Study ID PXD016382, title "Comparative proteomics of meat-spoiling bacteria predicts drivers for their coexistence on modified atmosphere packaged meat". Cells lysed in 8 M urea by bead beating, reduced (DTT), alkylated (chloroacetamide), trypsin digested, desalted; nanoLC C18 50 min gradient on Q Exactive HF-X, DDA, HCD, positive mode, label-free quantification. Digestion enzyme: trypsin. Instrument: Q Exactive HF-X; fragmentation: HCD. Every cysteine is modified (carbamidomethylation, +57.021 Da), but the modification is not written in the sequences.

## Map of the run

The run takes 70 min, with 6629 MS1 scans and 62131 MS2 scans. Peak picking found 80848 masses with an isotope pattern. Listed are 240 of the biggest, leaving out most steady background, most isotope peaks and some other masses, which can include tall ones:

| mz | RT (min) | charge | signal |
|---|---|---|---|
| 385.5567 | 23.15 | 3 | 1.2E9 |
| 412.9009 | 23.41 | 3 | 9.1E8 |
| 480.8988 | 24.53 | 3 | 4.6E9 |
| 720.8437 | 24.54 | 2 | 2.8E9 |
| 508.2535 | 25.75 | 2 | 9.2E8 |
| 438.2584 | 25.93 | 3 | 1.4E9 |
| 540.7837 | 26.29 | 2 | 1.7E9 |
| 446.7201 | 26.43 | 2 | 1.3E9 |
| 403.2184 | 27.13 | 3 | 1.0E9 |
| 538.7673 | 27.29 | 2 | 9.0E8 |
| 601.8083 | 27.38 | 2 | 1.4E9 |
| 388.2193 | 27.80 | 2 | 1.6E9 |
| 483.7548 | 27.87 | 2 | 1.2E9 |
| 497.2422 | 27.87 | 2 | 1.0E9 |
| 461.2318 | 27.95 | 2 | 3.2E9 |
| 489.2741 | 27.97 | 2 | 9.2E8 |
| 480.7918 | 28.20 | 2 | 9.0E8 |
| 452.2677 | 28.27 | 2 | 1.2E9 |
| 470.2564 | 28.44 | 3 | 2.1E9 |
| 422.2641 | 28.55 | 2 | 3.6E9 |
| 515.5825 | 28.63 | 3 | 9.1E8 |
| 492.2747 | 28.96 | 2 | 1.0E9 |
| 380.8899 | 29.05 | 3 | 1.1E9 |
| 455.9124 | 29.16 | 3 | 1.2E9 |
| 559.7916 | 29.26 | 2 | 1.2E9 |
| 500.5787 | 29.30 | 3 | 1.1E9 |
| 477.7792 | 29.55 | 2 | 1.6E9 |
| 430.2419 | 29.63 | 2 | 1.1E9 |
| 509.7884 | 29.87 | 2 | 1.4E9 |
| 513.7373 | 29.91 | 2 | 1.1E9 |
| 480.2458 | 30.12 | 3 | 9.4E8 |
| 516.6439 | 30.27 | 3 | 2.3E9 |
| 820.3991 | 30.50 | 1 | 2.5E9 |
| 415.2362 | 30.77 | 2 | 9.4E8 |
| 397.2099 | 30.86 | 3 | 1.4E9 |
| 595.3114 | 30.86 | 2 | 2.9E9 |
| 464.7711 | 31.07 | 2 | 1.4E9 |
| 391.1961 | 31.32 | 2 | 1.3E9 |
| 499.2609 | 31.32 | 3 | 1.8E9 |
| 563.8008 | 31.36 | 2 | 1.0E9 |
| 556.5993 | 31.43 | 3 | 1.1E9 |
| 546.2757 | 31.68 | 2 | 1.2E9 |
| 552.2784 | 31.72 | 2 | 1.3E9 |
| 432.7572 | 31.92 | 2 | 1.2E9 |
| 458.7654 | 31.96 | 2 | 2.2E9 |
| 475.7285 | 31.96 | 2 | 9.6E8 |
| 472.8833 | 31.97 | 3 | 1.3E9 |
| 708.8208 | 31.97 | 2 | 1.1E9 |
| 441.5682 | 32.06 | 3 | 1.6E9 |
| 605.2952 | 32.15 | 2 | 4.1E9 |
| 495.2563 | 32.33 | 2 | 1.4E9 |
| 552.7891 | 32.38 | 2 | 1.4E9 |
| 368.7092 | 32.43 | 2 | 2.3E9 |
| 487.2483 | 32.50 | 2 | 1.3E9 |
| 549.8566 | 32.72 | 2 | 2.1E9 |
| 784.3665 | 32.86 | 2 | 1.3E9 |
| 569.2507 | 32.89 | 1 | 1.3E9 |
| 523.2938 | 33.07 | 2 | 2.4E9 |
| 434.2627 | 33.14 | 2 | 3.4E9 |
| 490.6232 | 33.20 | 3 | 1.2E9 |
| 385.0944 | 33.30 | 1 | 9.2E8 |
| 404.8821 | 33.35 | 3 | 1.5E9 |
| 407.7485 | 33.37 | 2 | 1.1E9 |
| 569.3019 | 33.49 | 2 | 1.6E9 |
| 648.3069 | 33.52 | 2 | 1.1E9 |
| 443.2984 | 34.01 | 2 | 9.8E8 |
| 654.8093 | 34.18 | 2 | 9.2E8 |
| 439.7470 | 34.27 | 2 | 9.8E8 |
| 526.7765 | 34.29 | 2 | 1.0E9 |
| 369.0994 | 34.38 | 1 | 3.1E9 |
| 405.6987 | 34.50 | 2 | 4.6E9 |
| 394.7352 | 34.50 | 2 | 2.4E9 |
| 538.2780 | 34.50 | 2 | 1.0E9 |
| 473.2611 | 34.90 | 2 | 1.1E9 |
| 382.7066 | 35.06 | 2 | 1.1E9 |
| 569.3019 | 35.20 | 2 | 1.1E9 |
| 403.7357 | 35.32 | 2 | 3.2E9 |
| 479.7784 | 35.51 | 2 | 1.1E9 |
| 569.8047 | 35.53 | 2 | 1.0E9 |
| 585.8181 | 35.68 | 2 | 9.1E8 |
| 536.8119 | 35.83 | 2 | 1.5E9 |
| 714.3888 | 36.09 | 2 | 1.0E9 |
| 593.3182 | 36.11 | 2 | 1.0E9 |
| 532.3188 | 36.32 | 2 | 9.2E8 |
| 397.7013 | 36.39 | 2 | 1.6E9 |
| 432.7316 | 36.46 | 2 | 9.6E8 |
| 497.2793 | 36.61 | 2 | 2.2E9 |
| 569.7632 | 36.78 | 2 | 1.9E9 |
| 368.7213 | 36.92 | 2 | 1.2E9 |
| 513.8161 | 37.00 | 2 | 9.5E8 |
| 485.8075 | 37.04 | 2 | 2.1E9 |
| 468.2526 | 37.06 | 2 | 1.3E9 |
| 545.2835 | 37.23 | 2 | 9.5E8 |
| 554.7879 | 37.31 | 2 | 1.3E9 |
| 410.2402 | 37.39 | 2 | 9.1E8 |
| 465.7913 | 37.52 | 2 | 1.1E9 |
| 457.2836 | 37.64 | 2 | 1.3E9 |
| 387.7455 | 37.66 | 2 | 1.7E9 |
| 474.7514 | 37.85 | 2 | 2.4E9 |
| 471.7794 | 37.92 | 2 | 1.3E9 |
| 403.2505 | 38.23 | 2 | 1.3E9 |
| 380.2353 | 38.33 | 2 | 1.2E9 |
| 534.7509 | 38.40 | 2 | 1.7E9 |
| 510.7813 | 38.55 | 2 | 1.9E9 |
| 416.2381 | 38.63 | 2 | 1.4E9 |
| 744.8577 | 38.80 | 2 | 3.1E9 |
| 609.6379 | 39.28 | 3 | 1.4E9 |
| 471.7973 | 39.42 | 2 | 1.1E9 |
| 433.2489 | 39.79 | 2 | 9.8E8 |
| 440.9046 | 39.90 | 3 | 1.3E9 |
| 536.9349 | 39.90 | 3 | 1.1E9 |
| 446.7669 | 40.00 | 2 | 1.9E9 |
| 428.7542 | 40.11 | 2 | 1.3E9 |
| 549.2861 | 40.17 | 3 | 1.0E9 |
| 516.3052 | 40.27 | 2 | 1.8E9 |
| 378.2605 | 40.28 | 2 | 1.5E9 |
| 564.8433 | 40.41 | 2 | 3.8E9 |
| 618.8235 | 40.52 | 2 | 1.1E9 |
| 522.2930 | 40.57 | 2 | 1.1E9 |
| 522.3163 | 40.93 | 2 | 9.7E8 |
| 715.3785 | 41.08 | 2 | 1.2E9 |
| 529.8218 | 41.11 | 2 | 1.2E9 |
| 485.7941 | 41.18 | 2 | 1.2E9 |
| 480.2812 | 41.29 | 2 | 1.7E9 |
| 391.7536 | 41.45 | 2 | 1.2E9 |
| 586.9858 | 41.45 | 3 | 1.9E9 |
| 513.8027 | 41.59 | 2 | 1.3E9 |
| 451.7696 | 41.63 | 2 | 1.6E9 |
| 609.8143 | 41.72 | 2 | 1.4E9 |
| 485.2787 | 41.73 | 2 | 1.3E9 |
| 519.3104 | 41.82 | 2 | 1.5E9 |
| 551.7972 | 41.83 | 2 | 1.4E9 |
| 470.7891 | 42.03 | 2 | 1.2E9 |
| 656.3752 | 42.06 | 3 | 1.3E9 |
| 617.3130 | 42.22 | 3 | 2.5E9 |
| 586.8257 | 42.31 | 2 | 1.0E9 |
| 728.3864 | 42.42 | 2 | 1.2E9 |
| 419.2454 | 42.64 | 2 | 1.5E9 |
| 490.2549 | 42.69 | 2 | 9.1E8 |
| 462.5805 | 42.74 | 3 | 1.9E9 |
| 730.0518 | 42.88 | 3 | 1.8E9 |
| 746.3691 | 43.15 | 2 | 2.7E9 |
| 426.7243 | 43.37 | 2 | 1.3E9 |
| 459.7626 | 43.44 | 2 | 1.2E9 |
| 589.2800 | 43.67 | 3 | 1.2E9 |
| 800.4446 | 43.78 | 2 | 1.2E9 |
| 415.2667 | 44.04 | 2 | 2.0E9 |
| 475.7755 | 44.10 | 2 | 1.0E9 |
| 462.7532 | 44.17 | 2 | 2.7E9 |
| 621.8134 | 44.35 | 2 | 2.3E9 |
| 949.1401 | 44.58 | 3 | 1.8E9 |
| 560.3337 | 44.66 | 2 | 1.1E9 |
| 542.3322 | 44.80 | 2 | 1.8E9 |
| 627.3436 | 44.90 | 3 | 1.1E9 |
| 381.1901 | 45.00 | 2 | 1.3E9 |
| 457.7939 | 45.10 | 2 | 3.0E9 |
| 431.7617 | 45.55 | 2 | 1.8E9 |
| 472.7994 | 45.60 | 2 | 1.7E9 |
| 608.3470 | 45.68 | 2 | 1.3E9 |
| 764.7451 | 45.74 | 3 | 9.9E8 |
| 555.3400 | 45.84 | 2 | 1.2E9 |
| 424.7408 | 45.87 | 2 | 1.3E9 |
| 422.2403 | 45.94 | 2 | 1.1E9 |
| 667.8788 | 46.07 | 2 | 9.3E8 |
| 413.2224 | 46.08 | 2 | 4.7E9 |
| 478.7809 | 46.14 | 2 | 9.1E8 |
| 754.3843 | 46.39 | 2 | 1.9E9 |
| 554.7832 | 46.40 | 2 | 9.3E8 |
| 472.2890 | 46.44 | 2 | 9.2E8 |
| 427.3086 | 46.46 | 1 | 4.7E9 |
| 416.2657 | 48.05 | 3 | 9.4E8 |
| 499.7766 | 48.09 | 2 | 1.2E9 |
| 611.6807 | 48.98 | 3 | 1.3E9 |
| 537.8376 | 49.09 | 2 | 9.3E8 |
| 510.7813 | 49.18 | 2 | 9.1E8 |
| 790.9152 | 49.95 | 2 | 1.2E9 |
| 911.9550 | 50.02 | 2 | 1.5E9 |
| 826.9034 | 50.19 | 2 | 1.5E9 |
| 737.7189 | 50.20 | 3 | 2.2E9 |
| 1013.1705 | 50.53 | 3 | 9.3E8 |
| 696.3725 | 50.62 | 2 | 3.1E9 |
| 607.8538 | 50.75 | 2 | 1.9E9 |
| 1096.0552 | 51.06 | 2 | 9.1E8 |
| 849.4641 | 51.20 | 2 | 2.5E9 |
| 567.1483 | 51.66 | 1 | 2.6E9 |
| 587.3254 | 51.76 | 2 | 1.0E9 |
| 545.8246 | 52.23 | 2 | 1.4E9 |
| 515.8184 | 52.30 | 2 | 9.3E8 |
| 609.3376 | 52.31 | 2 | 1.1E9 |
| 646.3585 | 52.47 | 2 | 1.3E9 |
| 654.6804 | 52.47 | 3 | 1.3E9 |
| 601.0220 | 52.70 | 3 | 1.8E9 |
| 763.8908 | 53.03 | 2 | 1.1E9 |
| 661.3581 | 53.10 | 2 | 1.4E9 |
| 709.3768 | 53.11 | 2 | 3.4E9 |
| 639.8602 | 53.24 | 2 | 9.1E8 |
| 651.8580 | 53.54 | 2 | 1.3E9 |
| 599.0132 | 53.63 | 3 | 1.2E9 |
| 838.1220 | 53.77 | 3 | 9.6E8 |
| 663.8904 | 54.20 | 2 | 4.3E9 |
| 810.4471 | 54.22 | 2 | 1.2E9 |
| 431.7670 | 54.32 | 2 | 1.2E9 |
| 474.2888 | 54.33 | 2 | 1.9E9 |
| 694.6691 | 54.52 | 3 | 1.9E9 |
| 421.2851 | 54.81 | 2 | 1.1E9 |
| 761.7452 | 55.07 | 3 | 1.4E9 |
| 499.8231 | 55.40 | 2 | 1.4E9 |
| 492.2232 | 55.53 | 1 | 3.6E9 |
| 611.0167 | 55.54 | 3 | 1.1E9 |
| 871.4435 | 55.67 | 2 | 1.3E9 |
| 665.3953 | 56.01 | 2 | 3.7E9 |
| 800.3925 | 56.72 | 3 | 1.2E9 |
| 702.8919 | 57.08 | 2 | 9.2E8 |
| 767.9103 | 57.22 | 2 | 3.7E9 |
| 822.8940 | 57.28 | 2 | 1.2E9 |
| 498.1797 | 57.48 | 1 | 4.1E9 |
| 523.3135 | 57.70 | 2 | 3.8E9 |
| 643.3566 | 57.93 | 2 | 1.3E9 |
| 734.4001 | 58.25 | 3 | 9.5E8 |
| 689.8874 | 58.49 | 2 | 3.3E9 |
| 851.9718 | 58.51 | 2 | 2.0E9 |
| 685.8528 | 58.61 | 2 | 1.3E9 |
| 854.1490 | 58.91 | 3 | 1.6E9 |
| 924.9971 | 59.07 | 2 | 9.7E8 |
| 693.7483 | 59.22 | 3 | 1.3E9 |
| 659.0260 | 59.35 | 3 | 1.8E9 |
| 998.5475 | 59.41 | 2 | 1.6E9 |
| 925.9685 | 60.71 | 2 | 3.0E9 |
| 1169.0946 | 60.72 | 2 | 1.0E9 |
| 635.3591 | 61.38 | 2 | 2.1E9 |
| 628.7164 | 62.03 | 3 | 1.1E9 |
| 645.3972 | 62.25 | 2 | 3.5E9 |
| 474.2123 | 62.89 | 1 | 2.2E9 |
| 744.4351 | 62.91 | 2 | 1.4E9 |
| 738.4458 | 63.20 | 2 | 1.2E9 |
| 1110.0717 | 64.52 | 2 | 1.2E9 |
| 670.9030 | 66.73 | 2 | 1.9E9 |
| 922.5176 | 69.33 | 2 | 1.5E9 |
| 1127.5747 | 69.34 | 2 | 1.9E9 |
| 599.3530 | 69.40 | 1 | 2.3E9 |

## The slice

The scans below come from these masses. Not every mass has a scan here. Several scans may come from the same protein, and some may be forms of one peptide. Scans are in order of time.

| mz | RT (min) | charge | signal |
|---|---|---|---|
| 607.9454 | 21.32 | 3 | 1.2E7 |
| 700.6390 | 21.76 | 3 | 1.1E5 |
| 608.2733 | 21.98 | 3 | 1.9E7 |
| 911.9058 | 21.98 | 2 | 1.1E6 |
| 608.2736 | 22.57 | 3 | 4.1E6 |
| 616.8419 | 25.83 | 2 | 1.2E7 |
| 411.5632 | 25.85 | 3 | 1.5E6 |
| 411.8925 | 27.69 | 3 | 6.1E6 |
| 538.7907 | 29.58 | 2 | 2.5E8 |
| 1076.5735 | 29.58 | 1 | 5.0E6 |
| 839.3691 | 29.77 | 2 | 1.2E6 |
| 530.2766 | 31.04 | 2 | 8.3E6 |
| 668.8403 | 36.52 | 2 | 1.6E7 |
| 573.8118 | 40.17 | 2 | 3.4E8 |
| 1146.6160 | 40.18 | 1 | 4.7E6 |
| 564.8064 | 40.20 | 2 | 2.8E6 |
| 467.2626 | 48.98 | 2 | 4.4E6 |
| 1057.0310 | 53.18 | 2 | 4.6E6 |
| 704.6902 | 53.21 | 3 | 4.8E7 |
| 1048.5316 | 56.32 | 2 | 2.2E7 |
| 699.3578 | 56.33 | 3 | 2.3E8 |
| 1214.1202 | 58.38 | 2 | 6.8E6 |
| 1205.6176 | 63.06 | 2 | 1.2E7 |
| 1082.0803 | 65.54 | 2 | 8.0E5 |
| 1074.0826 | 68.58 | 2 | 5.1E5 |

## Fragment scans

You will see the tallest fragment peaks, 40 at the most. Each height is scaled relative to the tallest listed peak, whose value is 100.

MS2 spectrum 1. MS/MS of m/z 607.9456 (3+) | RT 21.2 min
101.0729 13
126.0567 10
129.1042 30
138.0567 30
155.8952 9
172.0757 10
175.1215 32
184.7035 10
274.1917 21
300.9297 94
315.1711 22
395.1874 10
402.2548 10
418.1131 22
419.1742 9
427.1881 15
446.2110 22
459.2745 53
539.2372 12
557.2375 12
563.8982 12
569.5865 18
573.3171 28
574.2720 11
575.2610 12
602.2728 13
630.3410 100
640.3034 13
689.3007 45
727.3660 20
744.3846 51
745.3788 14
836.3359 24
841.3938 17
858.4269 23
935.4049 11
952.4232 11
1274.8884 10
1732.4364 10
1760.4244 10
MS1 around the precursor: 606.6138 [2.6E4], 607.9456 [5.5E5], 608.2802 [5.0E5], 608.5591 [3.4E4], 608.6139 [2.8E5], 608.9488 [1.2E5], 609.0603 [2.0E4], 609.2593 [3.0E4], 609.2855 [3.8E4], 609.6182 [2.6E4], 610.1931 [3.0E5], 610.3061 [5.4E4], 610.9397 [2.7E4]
Ion assignments: 175.12 y1 +R, 274.19 y2 +V, 402.25 y3 +Q, 459.27 y4 +G, 573.32 y5 +N, 630.34 y6 +G, 744.38 y7 +N, 858.43 y8 +N, 315.17 b3 +KGE, 446.21 b4 +M, 574.27 b5 +Q, 689.30 b6 +D, 836.34 b7 +M[Oxidation], 727.37 y7-NH3, 841.39 y8-NH3, 602.27 precursor-NH3+++, 172.08 int. NG, 101.07 Imm-Q
Top candidate: KGEMQDM[Oxidation]QNNGNGQVR
How sure: 99%
Alternative assignments: none

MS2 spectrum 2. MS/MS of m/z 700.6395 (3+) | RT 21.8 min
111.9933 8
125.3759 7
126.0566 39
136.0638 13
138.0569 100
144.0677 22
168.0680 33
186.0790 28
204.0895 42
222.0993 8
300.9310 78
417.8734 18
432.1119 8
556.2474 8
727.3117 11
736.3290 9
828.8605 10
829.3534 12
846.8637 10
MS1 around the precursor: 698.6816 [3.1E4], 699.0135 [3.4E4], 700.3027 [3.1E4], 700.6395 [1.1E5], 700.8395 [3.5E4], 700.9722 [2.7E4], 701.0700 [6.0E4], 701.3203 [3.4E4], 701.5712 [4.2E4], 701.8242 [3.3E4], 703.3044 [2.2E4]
Ion assignments: no assignments
Top candidate: no peptide assigned

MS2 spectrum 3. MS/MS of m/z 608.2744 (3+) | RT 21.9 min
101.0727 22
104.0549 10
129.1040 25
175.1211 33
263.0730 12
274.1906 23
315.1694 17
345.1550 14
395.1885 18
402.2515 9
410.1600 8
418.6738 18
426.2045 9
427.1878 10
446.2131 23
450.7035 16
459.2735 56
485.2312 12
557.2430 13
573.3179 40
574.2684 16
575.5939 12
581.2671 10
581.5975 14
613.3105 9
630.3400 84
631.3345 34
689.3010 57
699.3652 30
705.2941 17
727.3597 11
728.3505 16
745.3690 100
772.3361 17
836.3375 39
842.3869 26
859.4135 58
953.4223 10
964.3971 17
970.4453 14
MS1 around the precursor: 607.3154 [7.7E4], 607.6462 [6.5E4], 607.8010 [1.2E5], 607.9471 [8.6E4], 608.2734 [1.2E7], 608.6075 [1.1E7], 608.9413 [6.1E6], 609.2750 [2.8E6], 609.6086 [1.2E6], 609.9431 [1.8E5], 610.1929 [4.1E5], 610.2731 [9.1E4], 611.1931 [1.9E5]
Against scan 1, the neutral mass is about 0.99 Da heavier. Shared peaks include that scan's b6, b7, y1, y2, y3, y4, y5 and y6. Shifted by that mass: scan 1's y7 to 745.37, y8 to 859.41.
Ion assignments: 175.12 y1 +R, 274.19 y2 +V, 402.25 y3 +Q, 459.27 y4 +G, 573.32 y5 +N, 630.34 y6 +G, 745.37 y7 +N[Deamidated], 859.41 y8 +N, 315.17 b3 +KGE, 446.21 b4 +M, 574.27 b5 +Q, 689.30 b6 +D, 345.16 b6++, 836.34 b7 +M[Oxidation], 418.67 b7++, 964.40 b8 +Q, 613.31 y6-NH3, 842.39 y8-NH3, 970.45 y9-NH3, 557.24 b5-NH3, 772.34 b7-CH4SO, 410.16 b7-NH3++, 263.07 int. DM[Oxidation], 101.07 Imm-Q, 104.05 Imm-M
Top candidate: KGEMQDM[Oxidation]QNN[Deamidated]GNGQVR
How sure: 95%
Alternative assignments: none

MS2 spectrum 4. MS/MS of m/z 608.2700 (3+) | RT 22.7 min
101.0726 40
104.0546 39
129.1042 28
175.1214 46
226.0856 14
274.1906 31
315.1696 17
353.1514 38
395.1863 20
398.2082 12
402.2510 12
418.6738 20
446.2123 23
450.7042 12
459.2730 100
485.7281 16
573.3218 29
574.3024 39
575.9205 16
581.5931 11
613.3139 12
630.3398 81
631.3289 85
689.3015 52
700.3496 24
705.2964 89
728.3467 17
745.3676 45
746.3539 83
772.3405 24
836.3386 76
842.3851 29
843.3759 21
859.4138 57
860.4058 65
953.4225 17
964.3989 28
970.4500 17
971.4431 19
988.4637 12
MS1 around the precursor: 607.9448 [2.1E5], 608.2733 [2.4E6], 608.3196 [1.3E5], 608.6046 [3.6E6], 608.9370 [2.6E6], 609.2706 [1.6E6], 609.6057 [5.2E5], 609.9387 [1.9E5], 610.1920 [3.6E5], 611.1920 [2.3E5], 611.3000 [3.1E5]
Ion assignments: 175.12 y1 +R, 274.19 y2 +V, 402.25 y3 +Q, 459.27 y4 +G, 574.30 y5 +N[Deamidated], 631.33 y6 +G, 745.37 y7 +N, 859.41 y8 +N, 315.17 b3 +KGE, 705.30 b6 +M[Oxidation]QD, 353.15 b6++, 836.34 b7 +M, 418.67 b7++, 964.40 b8 +Q, 728.35 y7-NH3, 842.39 y8-NH3, 970.45 y9-NH3, 485.73 y9-NH3++, 398.21 b4-CH4SO, 772.34 b7-CH4SO, 101.07 Imm-Q, 104.05 Imm-M
Top candidate: KGEM[Oxidation]QDMQNNGN[Deamidated]GQVR
How sure: 20%
Alternative assignments: KGEM[Oxidation]QDMQNN[Deamidated]GNGQVR (20%)

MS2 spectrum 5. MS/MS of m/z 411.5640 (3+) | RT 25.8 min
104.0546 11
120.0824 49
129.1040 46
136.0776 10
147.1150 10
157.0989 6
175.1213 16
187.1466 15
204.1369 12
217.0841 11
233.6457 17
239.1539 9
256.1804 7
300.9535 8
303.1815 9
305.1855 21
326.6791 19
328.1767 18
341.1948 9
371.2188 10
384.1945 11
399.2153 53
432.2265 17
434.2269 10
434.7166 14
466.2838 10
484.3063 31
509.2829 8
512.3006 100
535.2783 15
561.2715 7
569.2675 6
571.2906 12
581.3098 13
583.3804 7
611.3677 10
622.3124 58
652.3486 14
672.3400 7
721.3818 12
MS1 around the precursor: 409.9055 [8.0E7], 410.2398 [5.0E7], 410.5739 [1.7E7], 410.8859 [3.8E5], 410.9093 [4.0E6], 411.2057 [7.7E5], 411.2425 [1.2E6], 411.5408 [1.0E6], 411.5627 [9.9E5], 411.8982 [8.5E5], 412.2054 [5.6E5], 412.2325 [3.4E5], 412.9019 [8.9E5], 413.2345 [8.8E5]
Ion assignments: 147.12 y1 +K, 204.14 y2 +G, 305.19 y3 +T, 434.23 y4 +E, 535.28 y5 +T, 622.31 y6 +S, 721.38 y7 +V, 328.18 b3 +RNG, 399.22 b4 +A, 512.30 b5 +L, 611.37 b6 +V, 129.10 y1-H2O, 341.19 b7-NH3++, 371.22 a4, 484.31 a5
Top candidate: RNGALVSTETGK
How sure: 99%
Alternative assignments: none

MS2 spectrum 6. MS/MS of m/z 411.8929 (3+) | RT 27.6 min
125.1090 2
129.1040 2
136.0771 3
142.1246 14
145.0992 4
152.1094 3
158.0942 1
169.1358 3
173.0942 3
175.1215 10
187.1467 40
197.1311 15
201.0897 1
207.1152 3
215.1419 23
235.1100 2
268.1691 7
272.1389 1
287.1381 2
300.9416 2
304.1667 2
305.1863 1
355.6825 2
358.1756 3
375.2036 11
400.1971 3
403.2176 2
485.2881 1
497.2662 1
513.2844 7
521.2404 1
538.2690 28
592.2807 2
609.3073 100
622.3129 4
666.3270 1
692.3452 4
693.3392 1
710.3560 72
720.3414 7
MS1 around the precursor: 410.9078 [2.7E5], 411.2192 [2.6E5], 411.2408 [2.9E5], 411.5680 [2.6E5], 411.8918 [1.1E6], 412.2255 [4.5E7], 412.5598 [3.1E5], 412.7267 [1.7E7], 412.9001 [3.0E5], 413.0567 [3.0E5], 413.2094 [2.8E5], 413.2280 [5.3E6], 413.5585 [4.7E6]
Ion assignments: 305.19 y3 +TGK, 622.31 y6 +STE, 272.14 b2 +RN[Deamidated], 400.20 b4 +GA, 513.28 b5 +L, 129.10 y1-H2O, 485.29 a5
Top candidate: RN[Deamidated]GALVSTETGK
How sure: 40%
Alternative assignments: none

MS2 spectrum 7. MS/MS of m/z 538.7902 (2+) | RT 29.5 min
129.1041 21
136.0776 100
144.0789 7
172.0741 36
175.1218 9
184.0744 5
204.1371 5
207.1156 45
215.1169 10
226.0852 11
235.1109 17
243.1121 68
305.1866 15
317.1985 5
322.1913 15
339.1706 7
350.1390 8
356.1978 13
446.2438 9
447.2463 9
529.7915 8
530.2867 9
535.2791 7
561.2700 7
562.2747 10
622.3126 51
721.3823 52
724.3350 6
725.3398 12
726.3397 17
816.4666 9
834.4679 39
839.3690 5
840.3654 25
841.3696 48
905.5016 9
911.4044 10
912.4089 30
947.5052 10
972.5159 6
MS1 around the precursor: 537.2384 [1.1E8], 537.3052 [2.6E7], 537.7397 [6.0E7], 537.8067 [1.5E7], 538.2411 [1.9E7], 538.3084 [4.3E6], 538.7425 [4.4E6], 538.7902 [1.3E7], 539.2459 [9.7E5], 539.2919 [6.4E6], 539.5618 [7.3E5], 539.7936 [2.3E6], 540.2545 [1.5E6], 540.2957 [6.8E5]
Relative to scan 5, the neutral mass is about 156.10 Da lighter. The peaks in common include scan 5's y2, y3, y5, y6 and y7. Moved by the same mass: that scan's b3 to 172.07 (b2 here), b4 to 243.11 (b3 here), b5 to 356.20 (b4 here).
Ion assignments: 204.14 y2 +GK, 305.19 y3 +T, 535.28 y5 +TE, 622.31 y6 +S, 721.38 y7 +V, 834.47 y8 +L, 905.50 y9 +A, 172.07 b2 +NG, 243.11 b3 +A, 356.20 b4 +L, 129.10 y1-H2O, 226.09 b3-NH3, 339.17 b4-NH3, 144.08 a2, 215.12 a3
Top candidate: NGALVSTETGK
How sure: 99%
Alternative assignments: none

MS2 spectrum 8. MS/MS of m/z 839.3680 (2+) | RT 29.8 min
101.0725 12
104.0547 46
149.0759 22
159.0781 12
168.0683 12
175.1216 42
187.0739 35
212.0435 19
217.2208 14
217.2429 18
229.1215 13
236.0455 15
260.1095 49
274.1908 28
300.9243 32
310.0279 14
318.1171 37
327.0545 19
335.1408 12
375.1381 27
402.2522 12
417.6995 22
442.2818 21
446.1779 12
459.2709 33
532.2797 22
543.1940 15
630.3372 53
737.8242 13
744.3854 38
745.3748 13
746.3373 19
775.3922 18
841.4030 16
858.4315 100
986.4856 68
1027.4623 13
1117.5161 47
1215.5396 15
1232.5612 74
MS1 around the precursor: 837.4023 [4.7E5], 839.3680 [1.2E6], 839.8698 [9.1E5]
Compared with scan 1, this peptide measures about 144.09 Da lighter. The peaks in common include scan 1's y1, y2, y3, y4, y6, y7 and y8.
Ion assignments: 175.12 y1 +R, 274.19 y2 +V, 402.25 y3 +Q, 459.27 y4 +G, 630.34 y6 +GN, 744.39 y7 +N, 858.43 y8 +N, 986.49 y9 +Q, 1232.56 y11 +DM, 746.34 y13++ +MQ, 187.07 b2 +GE, 318.12 b3 +M, 446.18 b4 +Q, 841.40 y8-NH3, 1215.54 y11-NH3, 737.82 y13-NH3++, 543.19 b5-H2O, 159.08 a2, 260.11 int. MQ, 375.14 int. MQD, 101.07 Imm-Q, 104.05 Imm-M
Top candidate: GEMQDMQNNGNGQVR
How sure: 99%
Alternative assignments: none

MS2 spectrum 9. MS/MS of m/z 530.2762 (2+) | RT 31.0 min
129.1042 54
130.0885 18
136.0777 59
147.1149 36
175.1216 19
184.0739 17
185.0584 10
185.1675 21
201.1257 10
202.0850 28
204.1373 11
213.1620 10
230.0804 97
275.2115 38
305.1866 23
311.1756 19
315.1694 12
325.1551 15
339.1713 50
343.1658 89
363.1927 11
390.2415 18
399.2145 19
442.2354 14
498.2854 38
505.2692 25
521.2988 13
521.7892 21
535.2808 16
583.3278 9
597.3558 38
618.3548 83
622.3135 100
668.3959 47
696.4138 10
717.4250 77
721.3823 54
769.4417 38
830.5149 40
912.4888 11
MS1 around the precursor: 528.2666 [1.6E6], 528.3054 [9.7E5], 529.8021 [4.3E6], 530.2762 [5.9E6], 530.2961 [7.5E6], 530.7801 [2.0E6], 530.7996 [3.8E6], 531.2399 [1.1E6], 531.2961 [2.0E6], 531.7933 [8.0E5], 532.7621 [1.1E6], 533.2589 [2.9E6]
Relative to scan 7, this peptide measures about 17.03 Da lighter. Shared peaks include that scan's y2, y3, y5, y6 and y7. Shifted by that mass: scan 7's b4 to 339.17.
Ion assignments: 147.11 y1 +K, 204.14 y2 +G, 305.19 y3 +T, 535.28 y5 +TE, 622.31 y6 +S, 721.38 y7 +V, 339.17 b4, 129.10 y1-H2O, 130.09 y1-NH3, 311.18 a4
Top candidate: N[Ammonia-loss]GALVSTETGK
How sure: 70%
Alternative assignments: none

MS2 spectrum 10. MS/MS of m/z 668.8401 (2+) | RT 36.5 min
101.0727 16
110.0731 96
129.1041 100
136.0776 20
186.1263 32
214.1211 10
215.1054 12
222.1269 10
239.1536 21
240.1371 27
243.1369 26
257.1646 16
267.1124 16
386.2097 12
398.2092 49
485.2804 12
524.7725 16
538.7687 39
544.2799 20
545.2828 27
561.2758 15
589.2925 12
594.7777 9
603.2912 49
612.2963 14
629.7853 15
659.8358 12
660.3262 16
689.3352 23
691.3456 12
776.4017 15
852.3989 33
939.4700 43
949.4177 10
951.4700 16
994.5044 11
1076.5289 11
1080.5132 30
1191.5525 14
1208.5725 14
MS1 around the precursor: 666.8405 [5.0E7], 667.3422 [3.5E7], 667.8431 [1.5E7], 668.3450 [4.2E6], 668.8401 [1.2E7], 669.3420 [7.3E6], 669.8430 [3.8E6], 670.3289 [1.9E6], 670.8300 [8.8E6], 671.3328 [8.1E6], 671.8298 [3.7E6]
Ion assignments: 398.21 y3 +HEI, 561.28 y4 +Y, 689.34 y6 +GA, 852.40 y7 +Y, 951.47 y8 +V, 1080.51 y9 +E, 1208.57 y10 +Q, 257.16 b2 +KQ, 386.21 b3 +E, 485.28 b4 +V, 776.40 b7 +YGA, 939.47 b8 +Y, 1076.53 b9 +H, 538.77 b9++, 603.29 b10++ +E, 243.14 y2-H2O, 1191.55 y10-NH3, 239.15 b2-H2O, 240.14 b2-NH3, 594.78 b10-NH3++, 659.84 precursor-H2O++, 660.33 precursor-NH3++, 267.11 int. HE, 101.07 Imm-Q, 110.07 Imm-H, 136.08 Imm-Y
Top candidate: KQEVYGAYHEI
How sure: 99%
Alternative assignments: none

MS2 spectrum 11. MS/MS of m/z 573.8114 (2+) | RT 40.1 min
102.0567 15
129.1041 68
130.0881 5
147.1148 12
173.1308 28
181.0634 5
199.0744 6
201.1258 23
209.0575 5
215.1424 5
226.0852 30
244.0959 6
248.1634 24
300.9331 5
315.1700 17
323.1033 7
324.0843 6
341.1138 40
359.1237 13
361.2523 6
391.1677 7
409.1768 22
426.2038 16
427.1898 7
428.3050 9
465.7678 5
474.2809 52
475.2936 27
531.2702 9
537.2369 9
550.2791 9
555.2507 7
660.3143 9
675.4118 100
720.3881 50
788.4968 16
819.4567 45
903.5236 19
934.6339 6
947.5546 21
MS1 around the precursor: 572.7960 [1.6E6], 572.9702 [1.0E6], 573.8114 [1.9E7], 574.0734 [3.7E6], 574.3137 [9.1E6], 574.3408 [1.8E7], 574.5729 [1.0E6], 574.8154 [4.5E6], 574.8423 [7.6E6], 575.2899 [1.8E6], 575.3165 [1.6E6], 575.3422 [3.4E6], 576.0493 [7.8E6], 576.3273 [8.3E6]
Ion assignments: 147.11 y1 +K, 248.16 y2 +T, 361.25 y3 +I, 475.29 y4 +N, 675.41 y6 +TV, 788.50 y7 +I, 903.52 y8 +D, 244.10 b2 +EN, 359.12 b3 +D, 129.10 y1-H2O, 130.09 y1-NH3, 226.09 b2-H2O, 341.11 b3-H2O, 555.25 b5-H2O, 102.06 a1, 215.14 int. IT, 315.17 int. TVN
Top candidate: ENDITVNITK
How sure: 99%
Alternative assignments: none
Probably co-isolated: TVKVGINGFGR, 2+, precursor 574.34. Ions: 201.13 b2, 550.28 y5, 720.39 y7, 819.46 y8, 947.55 y9

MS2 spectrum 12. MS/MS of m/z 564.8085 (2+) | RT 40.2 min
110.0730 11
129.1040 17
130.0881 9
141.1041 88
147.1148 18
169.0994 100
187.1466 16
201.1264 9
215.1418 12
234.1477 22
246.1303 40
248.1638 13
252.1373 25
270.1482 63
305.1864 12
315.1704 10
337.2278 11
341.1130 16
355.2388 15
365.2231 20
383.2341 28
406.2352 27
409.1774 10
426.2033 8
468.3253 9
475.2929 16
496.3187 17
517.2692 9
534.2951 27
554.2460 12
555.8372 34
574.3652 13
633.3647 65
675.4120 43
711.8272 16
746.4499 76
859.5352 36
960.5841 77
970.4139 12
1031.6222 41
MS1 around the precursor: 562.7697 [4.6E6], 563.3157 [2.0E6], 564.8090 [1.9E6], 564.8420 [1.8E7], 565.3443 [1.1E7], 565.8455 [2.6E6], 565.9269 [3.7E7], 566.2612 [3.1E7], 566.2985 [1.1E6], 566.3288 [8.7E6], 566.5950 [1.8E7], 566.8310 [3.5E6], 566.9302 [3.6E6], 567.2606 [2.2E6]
Ion assignments: 147.11 y1 +K, 248.16 y2 +T, 475.29 y4 +NI, 574.37 y5 +V, 675.41 y6 +T, 341.11 b3 +END[Dehydrated], 129.10 y1-H2O, 130.09 y1-NH3
Top candidate: END[Dehydrated]ITVNITK
How sure: 25%
Alternative assignments: E[Dehydrated]NDITVNITK (15%)

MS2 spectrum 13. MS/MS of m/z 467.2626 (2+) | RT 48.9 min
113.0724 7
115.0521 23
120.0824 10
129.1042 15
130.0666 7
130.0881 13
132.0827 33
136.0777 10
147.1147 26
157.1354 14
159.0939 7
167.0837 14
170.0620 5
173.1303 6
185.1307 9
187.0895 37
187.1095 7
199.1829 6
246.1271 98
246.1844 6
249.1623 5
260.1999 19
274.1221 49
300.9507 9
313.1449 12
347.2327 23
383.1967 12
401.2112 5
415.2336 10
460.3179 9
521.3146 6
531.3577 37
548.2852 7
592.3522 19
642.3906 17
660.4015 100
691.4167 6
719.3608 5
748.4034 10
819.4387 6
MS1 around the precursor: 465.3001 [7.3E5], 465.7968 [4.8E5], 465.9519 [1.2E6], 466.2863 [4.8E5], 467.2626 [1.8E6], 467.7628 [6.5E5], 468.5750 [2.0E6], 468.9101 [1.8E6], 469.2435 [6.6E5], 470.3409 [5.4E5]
Ion assignments: 147.11 y1 +K, 260.20 y2 +L, 347.23 y3 +S, 460.32 y4 +L, 531.36 y5 +A, 660.40 y6 +E, 274.12 b2 +SW, 129.10 y1-H2O, 130.09 y1-NH3, 642.39 y6-H2O, 415.23 y7-NH3++, 246.13 a2, 157.14 int. AL-CO, 185.13 int. AL, 401.21 int. EALS, 159.09 Imm-W
Top candidate: SWEALSLK
How sure: 99%
Alternative assignments: none

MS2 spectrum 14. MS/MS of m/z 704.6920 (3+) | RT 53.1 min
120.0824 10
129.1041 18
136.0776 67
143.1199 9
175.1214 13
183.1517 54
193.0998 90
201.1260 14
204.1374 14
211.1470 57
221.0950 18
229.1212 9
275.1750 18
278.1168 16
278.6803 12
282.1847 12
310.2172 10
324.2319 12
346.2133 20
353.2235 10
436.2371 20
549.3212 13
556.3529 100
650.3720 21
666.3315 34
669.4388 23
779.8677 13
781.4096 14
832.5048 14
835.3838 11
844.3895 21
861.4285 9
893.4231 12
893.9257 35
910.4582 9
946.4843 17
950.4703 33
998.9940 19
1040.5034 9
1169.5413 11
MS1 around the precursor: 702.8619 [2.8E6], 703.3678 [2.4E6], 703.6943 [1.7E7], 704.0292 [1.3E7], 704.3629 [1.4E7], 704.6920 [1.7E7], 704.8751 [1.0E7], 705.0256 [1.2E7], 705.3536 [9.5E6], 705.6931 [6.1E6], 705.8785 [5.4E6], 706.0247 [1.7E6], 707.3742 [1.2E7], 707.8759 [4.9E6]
Ion assignments: 204.14 y2 +GK, 275.18 y3 +A, 346.21 y4 +A, 556.35 y6 +PL, 278.68 y6++, 669.44 y7 +L, 832.50 y8 +Y, 861.43 y15++, 946.48 y17++ +GI, 221.10 b2 +GY, 278.12 b3 +G, 129.10 y1-H2O, 193.10 a2, 183.15 int. LP-CO, 211.15 int. LP, 282.18 int. PLA, 324.23 int. LPL, 353.22 int. PLAA, 120.08 Imm-F, 136.08 Imm-Y
Top candidate: GYGIM[Oxidation]NHTFDQYLPLAAGK
How sure: 99%
Alternative assignments: none

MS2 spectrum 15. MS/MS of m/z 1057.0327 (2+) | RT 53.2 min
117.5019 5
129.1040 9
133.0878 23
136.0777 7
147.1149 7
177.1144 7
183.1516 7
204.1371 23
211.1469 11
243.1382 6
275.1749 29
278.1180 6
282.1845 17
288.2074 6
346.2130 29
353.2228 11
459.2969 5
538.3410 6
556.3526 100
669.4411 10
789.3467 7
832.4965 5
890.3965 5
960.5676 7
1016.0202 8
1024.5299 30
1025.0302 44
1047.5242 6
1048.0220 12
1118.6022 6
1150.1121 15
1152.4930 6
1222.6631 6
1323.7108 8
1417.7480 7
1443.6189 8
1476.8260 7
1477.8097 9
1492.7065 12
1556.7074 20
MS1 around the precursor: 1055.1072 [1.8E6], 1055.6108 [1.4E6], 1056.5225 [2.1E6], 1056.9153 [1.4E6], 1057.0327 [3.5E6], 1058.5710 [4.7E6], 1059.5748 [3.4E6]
Ion assignments: 147.11 y1 +K, 204.14 y2 +G, 275.17 y3 +A, 346.21 y4 +A, 459.30 y5 +L, 556.35 y6 +P, 669.44 y7 +L, 832.50 y8 +Y, 960.57 y9 +Q, 1222.66 y11 +FD, 1323.71 y12 +T, 278.12 b3 +GYG, 789.35 b7, 890.40 b8 +T, 1152.49 b10 +FD, 1443.62 b12 +QY, 1556.71 b13 +L, 129.10 y1-H2O, 1492.71 b13-CH4SO, 1024.53 precursor-CH4SO++, 1047.52 precursor-H2O++, 1048.02 precursor-NH3++, 183.15 int. LP-CO, 211.15 int. LP, 282.18 int. PLA, 353.22 int. PLAA, 136.08 Imm-Y, 1025.03 precursor-CH4SO++ 13C
Top candidate: GYGIM[Oxidation]NHTFDQYLPLAAGK with an M+1 precursor
How sure: 99%
Alternative assignments: none

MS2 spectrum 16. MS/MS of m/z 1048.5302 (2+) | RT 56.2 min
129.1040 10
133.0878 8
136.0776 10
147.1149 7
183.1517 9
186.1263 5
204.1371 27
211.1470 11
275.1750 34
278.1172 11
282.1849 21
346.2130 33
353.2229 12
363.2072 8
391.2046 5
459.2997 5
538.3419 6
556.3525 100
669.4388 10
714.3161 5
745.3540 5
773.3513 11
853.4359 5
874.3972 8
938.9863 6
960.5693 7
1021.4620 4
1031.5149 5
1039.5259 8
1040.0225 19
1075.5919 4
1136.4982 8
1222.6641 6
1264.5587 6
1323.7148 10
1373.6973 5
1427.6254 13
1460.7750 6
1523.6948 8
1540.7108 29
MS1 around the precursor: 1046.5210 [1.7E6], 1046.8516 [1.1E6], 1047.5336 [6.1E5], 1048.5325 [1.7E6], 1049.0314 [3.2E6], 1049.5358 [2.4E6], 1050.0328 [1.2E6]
Relative to scan 14, the neutral mass is about 16.01 Da lighter. The peaks in common include scan 14's b3, y2, y3, y4, y6 and y7. Shifted by that mass, divided by the ion's charge: that scan's y15++ to 853.44.
Ion assignments: 147.11 y1 +K, 204.14 y2 +G, 275.18 y3 +A, 346.21 y4 +A, 459.30 y5 +L, 556.35 y6 +P, 669.44 y7 +L, 960.57 y9 +QY, 1075.59 y10 +D, 1222.66 y11 +F, 1323.71 y12 +T, 1460.78 y13 +H, 853.44 y15++ +MN, 278.12 b3 +GYG, 391.20 b4 +I, 773.35 b7 +MNH, 874.40 b8 +T, 1021.46 b9 +F, 1136.50 b10 +D, 1264.56 b11 +Q, 1427.63 b12 +Y, 714.32 b12++, 1540.71 b13 +L, 129.10 y1-H2O, 186.13 y2-H2O, 1523.69 b13-NH3, 363.21 a4, 745.35 a7, 1039.53 precursor-H2O++, 1040.02 precursor-NH3++, 183.15 int. LP-CO, 211.15 int. LP, 282.18 int. PLA, 353.22 int. PLAA, 136.08 Imm-Y
Top candidate: GYGIMNHTFDQYLPLAAGK
How sure: 99%
Alternative assignments: none

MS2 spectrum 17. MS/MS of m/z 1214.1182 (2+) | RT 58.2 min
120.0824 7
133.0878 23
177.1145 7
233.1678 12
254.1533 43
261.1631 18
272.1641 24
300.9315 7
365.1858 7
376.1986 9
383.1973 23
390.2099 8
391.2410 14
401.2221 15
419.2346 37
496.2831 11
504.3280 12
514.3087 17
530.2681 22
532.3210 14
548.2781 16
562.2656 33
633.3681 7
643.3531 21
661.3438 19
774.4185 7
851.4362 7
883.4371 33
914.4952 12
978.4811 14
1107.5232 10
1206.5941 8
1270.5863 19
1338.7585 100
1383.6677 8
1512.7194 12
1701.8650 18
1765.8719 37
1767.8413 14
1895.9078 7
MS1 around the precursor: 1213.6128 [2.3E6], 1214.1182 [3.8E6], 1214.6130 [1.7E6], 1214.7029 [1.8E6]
Ion assignments: 376.20 y3 +NSR, 562.27 y5 +GE, 774.42 y7 +IV, 978.48 y9 +GM[Oxidation], 1107.52 y10 +E, 1270.59 y11 +Y, 1383.67 y12 +I, 1512.72 y13 +E, 883.44 y16++ +PGV, 272.16 b3 +GTI, 419.23 b4 +F, 532.32 b5 +I, 1206.59 y11-CH4SO, 1701.87 y16-CH4SO, 851.44 y16-CH4SO++, 254.15 b3-H2O, 401.22 b4-H2O, 514.31 b5-H2O, 643.35 b6-H2O, 391.24 a4, 504.33 a5, 233.17 int. IF-CO, 261.16 int. IF, 383.20 int. EPGV, 390.21 int. FIE, 496.28 int. PGVEI, 120.08 Imm-F
Top candidate: GTIFIEPGVEIYEGM[Oxidation]IVGENSR with an M+1 precursor
How sure: 99%
Alternative assignments: none

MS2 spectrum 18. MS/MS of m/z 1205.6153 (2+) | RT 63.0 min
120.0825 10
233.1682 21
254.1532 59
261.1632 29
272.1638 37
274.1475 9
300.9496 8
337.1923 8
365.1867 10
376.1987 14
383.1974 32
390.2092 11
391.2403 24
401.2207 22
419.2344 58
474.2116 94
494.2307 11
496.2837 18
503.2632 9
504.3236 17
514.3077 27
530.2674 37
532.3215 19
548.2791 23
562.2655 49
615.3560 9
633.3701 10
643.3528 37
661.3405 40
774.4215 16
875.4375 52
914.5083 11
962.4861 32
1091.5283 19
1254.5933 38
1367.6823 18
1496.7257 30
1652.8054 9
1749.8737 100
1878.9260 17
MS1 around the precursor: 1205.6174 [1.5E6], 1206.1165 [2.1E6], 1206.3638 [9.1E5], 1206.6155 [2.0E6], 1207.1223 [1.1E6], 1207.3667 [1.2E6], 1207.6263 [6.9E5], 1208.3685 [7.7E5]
Ion assignments: 376.20 y3 +NSR, 562.27 y5 +GE, 661.34 y6 +V, 774.42 y7 +I, 962.49 y9 +GM, 1091.53 y10 +E, 1254.59 y11 +Y, 1367.68 y12 +I, 1496.73 y13 +E, 1652.81 y15 +GV, 875.44 y16++ +P, 1878.93 y17 +E, 272.16 b3 +GTI, 419.23 b4 +F, 532.32 b5 +I, 914.51 b9, 254.15 b3-H2O, 401.22 b4-H2O, 514.31 b5-H2O, 643.35 b6-H2O, 391.24 a4, 504.32 a5, 233.17 int. IF-CO, 261.16 int. IF, 383.20 int. EPGV, 390.21 int. FIE, 496.28 int. PGVEI, 120.08 Imm-F
Top candidate: GTIFIEPGVEIYEGMIVGENSR
How sure: 99%
Alternative assignments: none

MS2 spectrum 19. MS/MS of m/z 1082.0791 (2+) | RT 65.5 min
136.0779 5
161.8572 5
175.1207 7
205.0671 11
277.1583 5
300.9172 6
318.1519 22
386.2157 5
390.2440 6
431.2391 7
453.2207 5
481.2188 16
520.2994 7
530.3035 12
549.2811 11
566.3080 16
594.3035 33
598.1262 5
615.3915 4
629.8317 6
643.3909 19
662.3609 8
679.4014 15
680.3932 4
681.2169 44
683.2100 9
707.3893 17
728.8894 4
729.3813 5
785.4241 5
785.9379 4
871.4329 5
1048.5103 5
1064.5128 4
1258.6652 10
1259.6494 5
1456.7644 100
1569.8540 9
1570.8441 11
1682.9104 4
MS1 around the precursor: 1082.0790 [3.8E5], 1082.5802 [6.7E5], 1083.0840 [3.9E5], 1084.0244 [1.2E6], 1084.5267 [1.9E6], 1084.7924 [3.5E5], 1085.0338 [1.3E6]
Ion assignments: 175.12 y1 +R, 520.30 y4 +MTI, 1048.51 y9, 1258.67 y11 +PI, 629.83 y11++, 1456.76 y13 +PT, 728.89 y13++, 1569.85 y14 +I, 785.42 y14++, 205.07 b2 +GM[Oxidation], 318.15 b3 +L, 481.22 b4 +Y, 594.30 b5 +L, 707.39 b6 +I, 530.30 b5-CH4SO, 643.39 b6-CH4SO, 453.22 a4, 566.31 a5, 277.16 int. LY, 390.24 int. LYL, 136.08 Imm-Y, 1570.84 y14 13C
Top candidate: GM[Oxidation]LYLIPTPIGNLEDMTIR
How sure: 99%
Alternative assignments: none

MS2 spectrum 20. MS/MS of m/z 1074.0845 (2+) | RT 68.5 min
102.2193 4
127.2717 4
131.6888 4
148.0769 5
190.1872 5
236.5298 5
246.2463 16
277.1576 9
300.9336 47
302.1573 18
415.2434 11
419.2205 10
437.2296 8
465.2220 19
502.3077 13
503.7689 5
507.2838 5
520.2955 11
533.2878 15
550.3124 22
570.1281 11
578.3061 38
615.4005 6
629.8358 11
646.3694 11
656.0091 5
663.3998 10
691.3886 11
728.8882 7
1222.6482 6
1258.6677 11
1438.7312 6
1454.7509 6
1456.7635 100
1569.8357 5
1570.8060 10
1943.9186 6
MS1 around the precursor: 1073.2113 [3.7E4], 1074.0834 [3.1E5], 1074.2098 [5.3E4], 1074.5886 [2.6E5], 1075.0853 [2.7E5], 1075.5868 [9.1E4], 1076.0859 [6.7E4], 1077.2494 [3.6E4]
Compared with scan 19, this peptide measures about 15.99 Da lighter. Shared peaks include that scan's y4, y11, y11++, y13, y13++ and y14. Shifted by that mass: scan 19's b3 to 302.16, b4 to 465.22, b5 to 578.31, b6 to 691.39.
Ion assignments: 520.30 y4, 1258.67 y11, 629.84 y11++, 1456.76 y13 +PT, 728.89 y13++, 1569.84 y14 +I, 302.16 b3 +GML, 465.22 b4 +Y, 578.31 b5 +L, 691.39 b6 +I, 1438.73 y13-H2O, 437.23 a4, 550.31 a5, 663.40 a6, 277.16 int. LY
Top candidate: GMLYLIPTPIGNLEDMTIR
How sure: 90%
Alternative assignments: none

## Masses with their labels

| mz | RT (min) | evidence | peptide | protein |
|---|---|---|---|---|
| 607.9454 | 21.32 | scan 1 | KGEMQDM[Oxidation]QNNGNGQVR | typA |
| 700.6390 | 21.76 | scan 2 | unknown | - |
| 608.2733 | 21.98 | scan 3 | KGEMQDM[Oxidation]QNN[Deamidated]GNGQVR | typA |
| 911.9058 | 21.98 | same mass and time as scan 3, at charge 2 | KGEMQDM[Oxidation]QNN[Deamidated]GNGQVR | typA |
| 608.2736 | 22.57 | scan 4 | KGEM[Oxidation]QDMQNNGN[Deamidated]GQVR (only a guess) | typA, if the peptide is right |
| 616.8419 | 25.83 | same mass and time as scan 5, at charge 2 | RNGALVSTETGK | typA |
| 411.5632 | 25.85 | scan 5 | RNGALVSTETGK | typA |
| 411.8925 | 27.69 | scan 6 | RN[Deamidated]GALVSTETGK (only a guess) | typA, if the peptide is right |
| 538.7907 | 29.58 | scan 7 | NGALVSTETGK | typA |
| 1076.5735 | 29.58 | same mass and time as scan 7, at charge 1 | NGALVSTETGK | typA |
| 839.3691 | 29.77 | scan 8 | GEMQDMQNNGNGQVR | typA |
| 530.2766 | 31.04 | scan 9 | N[Ammonia-loss]GALVSTETGK (uncertain) | typA, if the peptide is right |
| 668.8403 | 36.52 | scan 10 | KQEVYGAYHEI | rsmI |
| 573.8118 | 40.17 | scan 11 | ENDITVNITK | typA |
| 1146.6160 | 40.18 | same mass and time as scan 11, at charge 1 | ENDITVNITK | typA |
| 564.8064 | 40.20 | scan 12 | END[Dehydrated]ITVNITK (only a guess) | typA, if the peptide is right |
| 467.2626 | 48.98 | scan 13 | SWEALSLK | rsmI |
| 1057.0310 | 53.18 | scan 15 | GYGIM[Oxidation]NHTFDQYLPLAAGK with an M+1 precursor | typA |
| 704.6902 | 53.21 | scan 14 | GYGIM[Oxidation]NHTFDQYLPLAAGK | typA |
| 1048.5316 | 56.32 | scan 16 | GYGIMNHTFDQYLPLAAGK | typA |
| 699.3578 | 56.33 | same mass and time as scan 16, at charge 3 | GYGIMNHTFDQYLPLAAGK | typA |
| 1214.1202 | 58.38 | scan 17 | GTIFIEPGVEIYEGM[Oxidation]IVGENSR with an M+1 precursor | typA |
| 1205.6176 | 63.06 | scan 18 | GTIFIEPGVEIYEGMIVGENSR | typA |
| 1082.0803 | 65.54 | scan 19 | GM[Oxidation]LYLIPTPIGNLEDMTIR | rsmI |
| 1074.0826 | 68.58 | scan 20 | GMLYLIPTPIGNLEDMTIR | rsmI |

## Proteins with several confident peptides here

- Scans 1, 3, 5, 7, 8, 11, 14, 15, 16, 17 and 18: 7 peptides of Large ribosomal subunit assembly factor BipA (typA, A0AAW9JUU0). These scans cover residues 427-442, 465-483, 488-499 and 512-543 of its 613 residues. Scans 4, 6, 9 and 12 may belong here too.
- Scans 10, 13, 19 and 20: 3 peptides of Ribosomal RNA small subunit methyltransferase I (rsmI, A0AAW9JRN8). These scans cover residues 13-31, 246-253 and 282-292 of its 292 residues.